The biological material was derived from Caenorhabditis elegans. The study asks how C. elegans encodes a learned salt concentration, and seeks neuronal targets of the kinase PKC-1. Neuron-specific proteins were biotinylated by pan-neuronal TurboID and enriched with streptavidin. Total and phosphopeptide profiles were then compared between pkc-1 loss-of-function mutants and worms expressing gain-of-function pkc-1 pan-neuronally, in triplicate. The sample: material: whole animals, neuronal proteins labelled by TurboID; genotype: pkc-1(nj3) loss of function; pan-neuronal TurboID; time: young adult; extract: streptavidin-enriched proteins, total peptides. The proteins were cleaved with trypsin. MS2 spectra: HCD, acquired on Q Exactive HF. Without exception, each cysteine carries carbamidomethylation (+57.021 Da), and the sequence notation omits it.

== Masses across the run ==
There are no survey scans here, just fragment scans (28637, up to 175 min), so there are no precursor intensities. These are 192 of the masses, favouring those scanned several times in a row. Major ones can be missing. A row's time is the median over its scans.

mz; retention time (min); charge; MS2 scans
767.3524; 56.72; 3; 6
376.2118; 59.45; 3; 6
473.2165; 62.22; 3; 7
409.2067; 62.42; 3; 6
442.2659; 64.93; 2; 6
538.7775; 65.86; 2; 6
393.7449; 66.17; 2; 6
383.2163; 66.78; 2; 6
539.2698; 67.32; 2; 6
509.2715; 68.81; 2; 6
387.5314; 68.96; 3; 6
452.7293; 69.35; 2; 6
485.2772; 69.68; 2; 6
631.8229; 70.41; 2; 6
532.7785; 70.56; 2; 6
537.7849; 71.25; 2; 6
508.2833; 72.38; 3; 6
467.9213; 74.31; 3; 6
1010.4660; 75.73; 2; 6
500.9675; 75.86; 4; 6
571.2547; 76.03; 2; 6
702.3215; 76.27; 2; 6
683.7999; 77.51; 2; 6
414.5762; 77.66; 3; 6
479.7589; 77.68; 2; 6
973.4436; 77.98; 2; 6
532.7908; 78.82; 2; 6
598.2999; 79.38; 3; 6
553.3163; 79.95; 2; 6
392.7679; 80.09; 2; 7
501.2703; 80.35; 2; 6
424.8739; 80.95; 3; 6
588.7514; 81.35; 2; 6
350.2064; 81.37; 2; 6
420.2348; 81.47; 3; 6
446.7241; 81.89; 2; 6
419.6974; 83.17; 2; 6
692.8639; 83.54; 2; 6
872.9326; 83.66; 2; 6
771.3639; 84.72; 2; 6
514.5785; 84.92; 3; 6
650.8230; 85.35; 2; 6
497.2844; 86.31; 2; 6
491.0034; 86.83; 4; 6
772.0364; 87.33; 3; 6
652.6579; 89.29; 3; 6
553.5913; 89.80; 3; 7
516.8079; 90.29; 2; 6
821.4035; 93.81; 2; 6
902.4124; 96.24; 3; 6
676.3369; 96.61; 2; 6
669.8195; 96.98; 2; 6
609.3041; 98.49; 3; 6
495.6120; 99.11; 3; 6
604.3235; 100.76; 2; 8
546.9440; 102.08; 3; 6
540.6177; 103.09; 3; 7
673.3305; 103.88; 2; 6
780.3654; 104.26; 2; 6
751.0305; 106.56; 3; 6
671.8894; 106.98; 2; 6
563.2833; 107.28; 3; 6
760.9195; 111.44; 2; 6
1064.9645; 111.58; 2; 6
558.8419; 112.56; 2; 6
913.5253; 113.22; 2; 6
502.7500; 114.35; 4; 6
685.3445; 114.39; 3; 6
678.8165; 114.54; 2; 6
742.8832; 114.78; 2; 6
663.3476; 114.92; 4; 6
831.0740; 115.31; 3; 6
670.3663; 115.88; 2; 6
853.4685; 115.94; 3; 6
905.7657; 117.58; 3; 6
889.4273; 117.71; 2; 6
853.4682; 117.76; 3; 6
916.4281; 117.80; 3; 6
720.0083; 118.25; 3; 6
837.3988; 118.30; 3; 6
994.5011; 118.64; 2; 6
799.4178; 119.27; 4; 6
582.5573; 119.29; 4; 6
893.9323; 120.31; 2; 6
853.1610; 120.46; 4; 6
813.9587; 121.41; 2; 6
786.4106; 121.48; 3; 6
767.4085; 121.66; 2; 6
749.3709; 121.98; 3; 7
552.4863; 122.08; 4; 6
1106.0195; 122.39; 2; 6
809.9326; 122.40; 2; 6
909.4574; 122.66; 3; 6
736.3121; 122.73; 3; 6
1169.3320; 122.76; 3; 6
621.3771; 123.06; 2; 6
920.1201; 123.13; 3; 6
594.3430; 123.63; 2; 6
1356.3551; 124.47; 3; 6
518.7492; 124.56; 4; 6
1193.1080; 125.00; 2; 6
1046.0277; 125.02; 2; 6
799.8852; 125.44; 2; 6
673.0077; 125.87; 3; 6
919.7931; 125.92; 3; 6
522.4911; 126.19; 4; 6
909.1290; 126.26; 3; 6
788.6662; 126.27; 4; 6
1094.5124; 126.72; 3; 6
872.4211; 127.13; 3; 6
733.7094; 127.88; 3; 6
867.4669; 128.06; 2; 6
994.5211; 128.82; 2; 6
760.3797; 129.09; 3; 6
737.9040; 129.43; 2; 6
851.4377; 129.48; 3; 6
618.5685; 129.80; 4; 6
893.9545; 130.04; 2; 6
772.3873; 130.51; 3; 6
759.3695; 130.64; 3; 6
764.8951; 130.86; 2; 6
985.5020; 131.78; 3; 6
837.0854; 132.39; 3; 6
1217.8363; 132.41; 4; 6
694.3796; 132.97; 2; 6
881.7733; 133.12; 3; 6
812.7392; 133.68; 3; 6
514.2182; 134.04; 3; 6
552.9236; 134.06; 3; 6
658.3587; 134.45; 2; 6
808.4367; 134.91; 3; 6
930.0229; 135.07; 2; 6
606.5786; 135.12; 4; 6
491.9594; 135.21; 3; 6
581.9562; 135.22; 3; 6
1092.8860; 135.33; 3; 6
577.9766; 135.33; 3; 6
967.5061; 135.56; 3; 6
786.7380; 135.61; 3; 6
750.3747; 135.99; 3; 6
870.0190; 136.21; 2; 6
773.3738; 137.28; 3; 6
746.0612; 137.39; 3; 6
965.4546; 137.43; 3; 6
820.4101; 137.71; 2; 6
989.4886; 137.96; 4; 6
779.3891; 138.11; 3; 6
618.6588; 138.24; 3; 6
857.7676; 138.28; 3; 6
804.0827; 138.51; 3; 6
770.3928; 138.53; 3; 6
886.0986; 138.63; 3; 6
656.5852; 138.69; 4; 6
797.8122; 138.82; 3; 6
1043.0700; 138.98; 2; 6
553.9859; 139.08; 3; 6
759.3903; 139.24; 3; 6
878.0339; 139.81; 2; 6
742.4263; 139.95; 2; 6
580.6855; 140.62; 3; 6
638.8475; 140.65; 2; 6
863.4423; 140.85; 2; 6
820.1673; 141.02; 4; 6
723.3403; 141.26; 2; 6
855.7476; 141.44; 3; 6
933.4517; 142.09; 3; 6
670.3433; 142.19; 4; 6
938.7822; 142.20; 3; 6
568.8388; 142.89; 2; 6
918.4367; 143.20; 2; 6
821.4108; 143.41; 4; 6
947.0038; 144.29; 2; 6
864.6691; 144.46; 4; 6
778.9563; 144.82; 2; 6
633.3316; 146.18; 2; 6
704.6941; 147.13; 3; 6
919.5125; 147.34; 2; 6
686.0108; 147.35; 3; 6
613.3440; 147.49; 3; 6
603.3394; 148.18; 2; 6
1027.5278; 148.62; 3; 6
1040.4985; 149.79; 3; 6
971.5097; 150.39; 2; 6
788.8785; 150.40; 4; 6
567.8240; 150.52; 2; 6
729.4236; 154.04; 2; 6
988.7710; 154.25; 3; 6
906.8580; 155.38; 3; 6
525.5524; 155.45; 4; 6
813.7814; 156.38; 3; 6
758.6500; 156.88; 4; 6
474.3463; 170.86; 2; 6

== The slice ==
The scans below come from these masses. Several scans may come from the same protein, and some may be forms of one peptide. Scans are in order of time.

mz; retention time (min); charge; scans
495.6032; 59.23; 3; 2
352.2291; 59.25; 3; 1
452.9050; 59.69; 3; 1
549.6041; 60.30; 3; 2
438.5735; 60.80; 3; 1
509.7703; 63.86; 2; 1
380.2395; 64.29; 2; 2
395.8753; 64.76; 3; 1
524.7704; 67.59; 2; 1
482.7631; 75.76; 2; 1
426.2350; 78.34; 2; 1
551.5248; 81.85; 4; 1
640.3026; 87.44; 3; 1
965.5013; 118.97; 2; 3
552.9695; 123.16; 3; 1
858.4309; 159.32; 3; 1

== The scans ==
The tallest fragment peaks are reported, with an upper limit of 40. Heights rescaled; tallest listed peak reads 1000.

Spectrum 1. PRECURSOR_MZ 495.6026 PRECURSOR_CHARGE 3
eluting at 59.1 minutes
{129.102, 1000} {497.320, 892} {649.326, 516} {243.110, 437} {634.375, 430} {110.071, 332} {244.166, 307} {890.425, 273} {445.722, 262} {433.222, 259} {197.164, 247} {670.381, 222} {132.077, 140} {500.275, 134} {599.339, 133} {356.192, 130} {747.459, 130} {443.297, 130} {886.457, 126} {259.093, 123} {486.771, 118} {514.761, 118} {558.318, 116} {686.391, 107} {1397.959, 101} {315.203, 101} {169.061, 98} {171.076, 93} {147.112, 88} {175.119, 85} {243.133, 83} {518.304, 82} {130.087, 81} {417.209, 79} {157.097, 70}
ID: KIEEVAEQDKAPK, very strong
Source protein: Calponin homology domain-containing protein (chdp-1, P91027)
Fragment ions: 147.112: y1, 244.166: y2, 315.203: y3, 443.297: y4, 558.318: y5, 686.391: y6, 886.457: y8, 500.275: b4, 599.339: b5, 670.381: b6, 129.102: y1-H2O, 130.087: y1-NH3

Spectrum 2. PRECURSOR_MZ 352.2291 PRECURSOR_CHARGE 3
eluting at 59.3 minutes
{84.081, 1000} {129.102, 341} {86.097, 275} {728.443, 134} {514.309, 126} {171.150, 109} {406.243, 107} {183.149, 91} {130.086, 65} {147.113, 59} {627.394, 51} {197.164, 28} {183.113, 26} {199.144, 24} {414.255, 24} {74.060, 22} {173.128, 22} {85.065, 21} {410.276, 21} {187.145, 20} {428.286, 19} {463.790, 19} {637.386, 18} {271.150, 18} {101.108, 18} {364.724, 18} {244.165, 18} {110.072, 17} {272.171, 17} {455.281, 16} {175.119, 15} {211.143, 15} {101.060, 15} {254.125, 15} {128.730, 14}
ID: KVVTLNRPK, very strong
Source protein: 3-hydroxyisobutyryl-CoA hydrolase, mitochondrial (hach-1, Q19278)
Fragment ions: 147.113: y1, 74.060: y1(2+), 244.165: y2, 514.309: y4, 627.394: y5, 728.443: y6, 364.724: y6(2+), 414.255: y7(2+), 463.790: y8(2+), 428.286: b4, 129.102: y1-H2O, 130.086: y1-NH3, 455.281: y8-NH3(2+), 211.143: b2-NH3, 410.276: b4-H2O, 101.108: a1, 84.081: imm(K-NH3), 86.097: imm(L/I)

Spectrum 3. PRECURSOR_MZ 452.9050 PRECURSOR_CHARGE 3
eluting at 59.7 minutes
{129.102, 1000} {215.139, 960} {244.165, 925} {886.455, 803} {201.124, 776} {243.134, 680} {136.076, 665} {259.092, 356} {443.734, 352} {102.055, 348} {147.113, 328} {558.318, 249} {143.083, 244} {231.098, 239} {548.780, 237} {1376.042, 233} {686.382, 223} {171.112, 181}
Relative to scan 1, this peptide measures about 128.09 Da lighter. Shared peaks include that scan's y1, y2, y5, y6 and y8.
ID: IEEVAEQDKAPK, very strong
Source protein: Calponin homology domain-containing protein (chdp-1, P91027)
Fragment ions: 147.113: y1, 244.165: y2, 558.318: y5, 686.382: y6, 886.455: y8, 443.734: y8(2+), 243.134: b2, 129.102: y1-H2O, 548.780: y10-H2O(2+), 215.139: a2, 171.112: int. VA, 231.098: int. EE-CO, 259.092: int. EE, 102.055: imm(E)

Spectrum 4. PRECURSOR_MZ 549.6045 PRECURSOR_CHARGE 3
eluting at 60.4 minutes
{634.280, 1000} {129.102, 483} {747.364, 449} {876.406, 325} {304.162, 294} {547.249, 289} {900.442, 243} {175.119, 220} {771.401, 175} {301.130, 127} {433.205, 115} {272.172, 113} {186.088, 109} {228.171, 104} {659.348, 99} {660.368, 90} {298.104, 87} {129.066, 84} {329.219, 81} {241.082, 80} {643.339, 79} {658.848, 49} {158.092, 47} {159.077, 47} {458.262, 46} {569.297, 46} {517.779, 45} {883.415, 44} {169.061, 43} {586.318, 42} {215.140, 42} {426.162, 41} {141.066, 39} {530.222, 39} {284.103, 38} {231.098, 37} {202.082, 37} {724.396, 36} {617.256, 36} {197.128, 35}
ID: KVTEQGQELSNEER, very strong
Source protein: 14-3-3-like protein 1 (par-5, P41932)
Fragment ions: 175.119: y1, 304.162: y2, 433.205: y3, 547.249: y4, 634.280: y5, 747.364: y6, 876.406: y7, 228.171: b2, 329.219: b3, 458.262: b4, 586.318: b5, 643.339: b6, 771.401: b7, 900.442: b8, 158.092: y1-NH3, 530.222: y4-NH3, 617.256: y5-NH3, 569.297: b5-NH3, 883.415: b8-NH3, 186.088: int. QG, 202.082: int. SN, 231.098: int. TE

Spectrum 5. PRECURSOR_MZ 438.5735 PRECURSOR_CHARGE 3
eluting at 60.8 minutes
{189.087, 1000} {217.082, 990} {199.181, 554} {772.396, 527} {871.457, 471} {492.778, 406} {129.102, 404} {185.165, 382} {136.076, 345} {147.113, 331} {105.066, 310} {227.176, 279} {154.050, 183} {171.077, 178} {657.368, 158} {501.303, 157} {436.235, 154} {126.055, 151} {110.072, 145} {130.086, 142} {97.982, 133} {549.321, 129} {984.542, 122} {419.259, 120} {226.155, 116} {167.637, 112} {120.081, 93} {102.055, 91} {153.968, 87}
ID: SEILVDTHGSKK, very strong
Source protein: 3-hydroxyisobutyryl-CoA hydrolase, mitochondrial (hach-1, Q19278)
Fragment ions: 147.113: y1, 419.259: y4, 657.368: y6, 772.396: y7, 871.457: y8, 436.235: y8(2+), 984.542: y9, 492.778: y9(2+), 549.321: y10(2+), 217.082: b2, 129.102: y1-H2O, 130.086: y1-NH3, 189.087: a2, 199.181: int. IL-CO, 227.176: int. IL, 102.055: imm(E), 110.072: imm(H)

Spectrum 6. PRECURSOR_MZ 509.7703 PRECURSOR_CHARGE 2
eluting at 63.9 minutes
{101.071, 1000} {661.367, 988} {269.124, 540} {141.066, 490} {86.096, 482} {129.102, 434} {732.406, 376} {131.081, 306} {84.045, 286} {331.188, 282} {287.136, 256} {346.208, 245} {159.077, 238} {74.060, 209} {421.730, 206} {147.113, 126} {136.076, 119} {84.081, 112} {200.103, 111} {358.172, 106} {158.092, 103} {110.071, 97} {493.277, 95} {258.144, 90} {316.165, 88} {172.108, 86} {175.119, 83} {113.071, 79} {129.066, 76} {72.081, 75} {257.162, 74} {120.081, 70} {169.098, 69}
ID: GTQAPAFAQK, very strong
Source protein: Adenylate kinase (let-754, P34346)
Fragment ions: 147.113: y1, 346.208: y3, 493.277: y4, 661.367: y6, 331.188: y6(2+), 732.406: y7, 159.077: b2, 287.136: b3, 358.172: b4, 129.102: y1-H2O, 257.162: y2-H2O, 258.144: y2-NH3, 141.066: b2-H2O, 269.124: b3-H2O, 131.081: a2, 169.098: int. AP, 172.108: int. QA-CO, 200.103: int. QA, 316.165: int. PAF, 74.060: imm(T), 84.045: imm(Q-NH3), 84.081: imm(K-NH3), 101.071: imm(Q), 120.081: imm(F)

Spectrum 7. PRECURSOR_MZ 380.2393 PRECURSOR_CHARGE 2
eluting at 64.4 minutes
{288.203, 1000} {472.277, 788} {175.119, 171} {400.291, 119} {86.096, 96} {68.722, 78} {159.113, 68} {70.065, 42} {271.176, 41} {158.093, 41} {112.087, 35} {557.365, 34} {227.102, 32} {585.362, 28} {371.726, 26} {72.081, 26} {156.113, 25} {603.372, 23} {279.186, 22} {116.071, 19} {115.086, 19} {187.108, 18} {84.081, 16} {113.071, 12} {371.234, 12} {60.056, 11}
ID: none found

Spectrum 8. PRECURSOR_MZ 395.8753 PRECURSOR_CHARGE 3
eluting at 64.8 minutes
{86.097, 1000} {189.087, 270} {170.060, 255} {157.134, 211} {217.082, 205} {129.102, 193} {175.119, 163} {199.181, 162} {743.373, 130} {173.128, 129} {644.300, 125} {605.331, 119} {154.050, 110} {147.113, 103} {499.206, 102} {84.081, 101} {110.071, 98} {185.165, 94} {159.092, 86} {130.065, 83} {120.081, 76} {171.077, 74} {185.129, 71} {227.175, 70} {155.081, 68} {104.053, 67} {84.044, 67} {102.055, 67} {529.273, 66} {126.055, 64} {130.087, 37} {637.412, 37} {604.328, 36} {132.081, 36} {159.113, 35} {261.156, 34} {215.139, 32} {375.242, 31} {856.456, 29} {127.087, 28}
Against scan 5, this peptide measures about 128.09 Da lighter. Recurring here: that scan's b2 and y1. Moved by the same mass: that scan's y6 to 529.273 (y5 here), y7 to 644.300 (y6 here), y8 to 743.373 (y7 here), y9 to 856.456 (y8 here).
ID: SEILVDTHGSK, very strong
Source protein: 3-hydroxyisobutyryl-CoA hydrolase, mitochondrial (hach-1, Q19278)
Fragment ions: 147.113: y1, 529.273: y5, 644.300: y6, 743.373: y7, 856.456: y8, 217.082: b2, 129.102: y1-H2O, 130.087: y1-NH3, 189.087: a2, 199.181: int. IL-CO, 227.175: int. IL, 84.044: imm(E-H2O), 84.081: imm(K-NH3), 86.097: imm(L/I), 102.055: imm(E), 110.071: imm(H)

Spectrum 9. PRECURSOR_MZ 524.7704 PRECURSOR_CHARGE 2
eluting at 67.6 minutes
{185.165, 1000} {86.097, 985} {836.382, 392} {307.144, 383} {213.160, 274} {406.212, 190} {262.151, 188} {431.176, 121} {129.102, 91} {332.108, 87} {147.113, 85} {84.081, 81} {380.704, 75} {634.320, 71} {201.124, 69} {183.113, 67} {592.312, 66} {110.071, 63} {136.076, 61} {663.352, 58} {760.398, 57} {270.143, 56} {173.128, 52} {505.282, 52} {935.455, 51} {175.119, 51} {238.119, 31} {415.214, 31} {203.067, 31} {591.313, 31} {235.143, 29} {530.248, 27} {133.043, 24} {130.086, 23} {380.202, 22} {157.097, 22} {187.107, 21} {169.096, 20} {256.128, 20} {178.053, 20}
ID: LVSDEVVCK, very strong
Source protein: Adenylate kinase (let-754, P34346)
Fragment ions: 147.113: y1, 307.144: y2, 406.212: y3, 505.282: y4, 634.320: y5, 836.382: y7, 935.455: y8, 213.160: b2, 129.102: y1-H2O, 130.086: y1-NH3, 185.165: a2, 169.096: int. VS-H2O, 187.107: int. VS, 203.067: int. SD, 332.108: int. SDE, 431.176: int. VSDE, 84.081: imm(K-NH3), 86.097: imm(L/I), 133.043: imm(C(cam))

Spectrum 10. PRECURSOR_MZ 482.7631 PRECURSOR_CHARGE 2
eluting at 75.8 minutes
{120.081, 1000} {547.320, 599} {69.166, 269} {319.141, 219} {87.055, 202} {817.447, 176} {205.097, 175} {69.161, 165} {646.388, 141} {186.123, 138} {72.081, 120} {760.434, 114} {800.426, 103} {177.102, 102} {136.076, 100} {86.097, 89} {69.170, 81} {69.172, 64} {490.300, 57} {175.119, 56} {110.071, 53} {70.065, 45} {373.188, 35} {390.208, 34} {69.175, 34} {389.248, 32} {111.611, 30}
ID: FGNVGTLTR, very strong
Source protein: Uncharacterized protein (tag-18, Q22508)
Fragment ions: 175.119: y1, 389.248: y3, 490.300: y4, 547.320: y5, 646.388: y6, 760.434: y7, 817.447: y8, 205.097: b2, 319.141: b3, 800.426: y8-NH3, 177.102: a2, 72.081: imm(V), 86.097: imm(L/I), 87.055: imm(N), 120.081: imm(F)

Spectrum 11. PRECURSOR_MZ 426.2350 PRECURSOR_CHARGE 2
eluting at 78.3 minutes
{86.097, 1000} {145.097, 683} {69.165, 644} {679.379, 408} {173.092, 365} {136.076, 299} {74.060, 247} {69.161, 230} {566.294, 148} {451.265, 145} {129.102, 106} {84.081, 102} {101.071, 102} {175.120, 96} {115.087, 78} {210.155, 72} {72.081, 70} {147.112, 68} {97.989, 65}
ID: TAIDLYR, moderate
Source protein: Uncharacterized protein (tag-18, Q22508), if the peptide is right
Fragment ions: 175.120: y1, 451.265: y3, 566.294: y4, 679.379: y5, 173.092: b2, 74.060: a1, 145.097: a2, 86.097: imm(L/I), 136.076: imm(Y)

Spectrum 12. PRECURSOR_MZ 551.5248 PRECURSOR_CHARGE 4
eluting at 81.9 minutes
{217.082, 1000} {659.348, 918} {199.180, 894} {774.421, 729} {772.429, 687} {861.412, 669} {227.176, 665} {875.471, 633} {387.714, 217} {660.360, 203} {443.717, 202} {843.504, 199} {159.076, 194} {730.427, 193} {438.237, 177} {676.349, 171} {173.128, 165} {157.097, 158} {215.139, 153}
ID: no peptide assigned

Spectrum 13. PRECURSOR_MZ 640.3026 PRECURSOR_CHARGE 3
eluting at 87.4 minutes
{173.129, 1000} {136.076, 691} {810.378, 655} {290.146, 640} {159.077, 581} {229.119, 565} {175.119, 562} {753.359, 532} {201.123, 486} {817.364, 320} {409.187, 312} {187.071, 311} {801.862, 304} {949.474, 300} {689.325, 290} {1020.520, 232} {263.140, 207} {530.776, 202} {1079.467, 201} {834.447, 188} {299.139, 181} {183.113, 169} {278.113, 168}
ID: DALNQAMDEEIKRDDR, strong
Source protein: Pyruvate dehydrogenase E1 component subunit beta, mitochondrial (pdhb-1, O44451)
Fragment ions: 175.119: y1, 290.146: y2, 530.776: y8(2+), 689.325: y11(2+), 753.359: y12(2+), 810.378: y13(2+), 187.071: b2, 801.862: y13-NH3(2+), 159.077: a2

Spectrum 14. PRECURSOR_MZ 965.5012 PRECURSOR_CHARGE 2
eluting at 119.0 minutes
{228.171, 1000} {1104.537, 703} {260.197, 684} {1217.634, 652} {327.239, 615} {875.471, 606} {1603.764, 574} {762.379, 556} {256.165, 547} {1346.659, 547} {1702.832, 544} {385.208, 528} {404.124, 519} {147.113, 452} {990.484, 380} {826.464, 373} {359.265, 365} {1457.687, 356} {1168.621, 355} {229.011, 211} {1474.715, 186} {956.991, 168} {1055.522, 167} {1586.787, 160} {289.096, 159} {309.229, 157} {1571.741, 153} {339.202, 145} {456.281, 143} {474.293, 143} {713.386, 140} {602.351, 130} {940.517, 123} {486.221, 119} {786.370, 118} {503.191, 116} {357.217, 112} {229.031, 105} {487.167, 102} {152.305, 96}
ID: VKVEQELNDICQDVLK, very strong
Source protein: 14-3-3-like protein 1 (par-5, P41932)
Fragment ions: 147.113: y1, 260.197: y2, 359.265: y3, 474.293: y4, 602.351: y5, 762.379: y6, 875.471: y7, 990.484: y8, 1104.537: y9, 1217.634: y10, 1346.659: y11, 1474.715: y12, 1603.764: y13, 1702.832: y14, 228.171: b2, 327.239: b3, 456.281: b4, 713.386: b6, 826.464: b7, 940.517: b8, 1055.522: b9, 1168.621: b10, 1571.741: b13, 786.370: b13(2+), 1457.687: y12-NH3, 309.229: b3-H2O, 956.991: p-NH3(2+), 289.096: int. CQ, 404.124: int. CQD, 486.221: int. VEQE, 503.191: int. NDIC

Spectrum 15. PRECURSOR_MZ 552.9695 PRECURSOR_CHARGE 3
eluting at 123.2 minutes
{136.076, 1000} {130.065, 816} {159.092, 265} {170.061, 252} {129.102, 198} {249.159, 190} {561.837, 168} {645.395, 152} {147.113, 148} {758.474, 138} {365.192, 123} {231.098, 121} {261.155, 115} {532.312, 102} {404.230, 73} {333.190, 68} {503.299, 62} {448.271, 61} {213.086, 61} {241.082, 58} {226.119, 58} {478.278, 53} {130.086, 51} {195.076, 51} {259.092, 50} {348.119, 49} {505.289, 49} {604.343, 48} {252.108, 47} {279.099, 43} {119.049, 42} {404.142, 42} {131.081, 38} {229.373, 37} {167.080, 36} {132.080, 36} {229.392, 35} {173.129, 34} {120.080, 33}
ID: EEYILNHLIGTLNK, very strong
Source protein: 3-hydroxyisobutyryl-CoA hydrolase, mitochondrial (hach-1, Q19278)
Fragment ions: 147.113: y1, 261.155: y2, 131.081: y2(2+), 532.312: y5, 645.395: y6, 758.474: y7, 448.271: y8(2+), 505.289: y9(2+), 561.837: y10(2+), 259.092: b2, 129.102: y1-H2O, 130.086: y1-NH3, 241.082: b2-H2O, 404.142: b3-H2O, 231.098: a2, 252.108: int. NH, 365.192: int. LNH, 478.278: int. ILNH, 136.076: imm(Y)

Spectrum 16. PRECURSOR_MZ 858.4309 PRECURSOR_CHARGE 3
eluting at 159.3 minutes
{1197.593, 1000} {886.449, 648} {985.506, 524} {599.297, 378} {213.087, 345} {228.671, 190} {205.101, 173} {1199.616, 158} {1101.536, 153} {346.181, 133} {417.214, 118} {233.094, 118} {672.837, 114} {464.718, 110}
ID: TMLAMPETALGLFPDVGGSYFLSR, strong
Source protein: 3-hydroxyisobutyryl-CoA hydrolase, mitochondrial (hach-1, Q19278)
Fragment ions: 886.449: y8, 985.506: y9, 1197.593: y11, 599.297: y11(2+), 672.837: y12(2+), 233.094: b2, 346.181: b3, 417.214: b4, 205.101: a2, 213.087: int. PD

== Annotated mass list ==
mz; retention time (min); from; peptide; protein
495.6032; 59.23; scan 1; KIEEVAEQDKAPK; chdp-1
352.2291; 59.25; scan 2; KVVTLNRPK; hach-1
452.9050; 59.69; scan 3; IEEVAEQDKAPK; chdp-1
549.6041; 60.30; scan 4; KVTEQGQELSNEER; par-5
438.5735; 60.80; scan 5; SEILVDTHGSKK; hach-1
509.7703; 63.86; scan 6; GTQAPAFAQK; let-754
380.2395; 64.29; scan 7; no label; -
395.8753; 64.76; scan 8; SEILVDTHGSK; hach-1
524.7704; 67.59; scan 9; LVSDEVVCK; let-754
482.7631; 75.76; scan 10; FGNVGTLTR; tag-18
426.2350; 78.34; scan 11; TAIDLYR (uncertain); tag-18, if the peptide is right
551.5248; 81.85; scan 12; no label; -
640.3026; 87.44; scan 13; DALNQAMDEEIKRDDR; pdhb-1
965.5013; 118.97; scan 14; VKVEQELNDICQDVLK; par-5
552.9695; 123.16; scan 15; EEYILNHLIGTLNK; hach-1
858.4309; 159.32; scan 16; TMLAMPETALGLFPDVGGSYFLSR; hach-1

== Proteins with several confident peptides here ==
- Scans 1 and 3: 2 peptides of Calponin homology domain-containing protein (chdp-1, P91027). These scans cover residues 7-19 of its 338 residues.
- Scans 2, 5, 8, 15 and 16: 5 peptides of 3-hydroxyisobutyryl-CoA hydrolase, mitochondrial (hach-1, Q19278). These scans cover residues 34-53, 123-136 and 166-189 of its 386 residues.
- Scans 4 and 14: 2 peptides of 14-3-3-like protein 1 (par-5, P41932). These scans cover residues 30-43 and 86-101 of its 248 residues.
- Scans 6 and 9: 2 peptides of Adenylate kinase (let-754, P34346). These scans cover residues 40-49 and 84-92 of its 251 residues.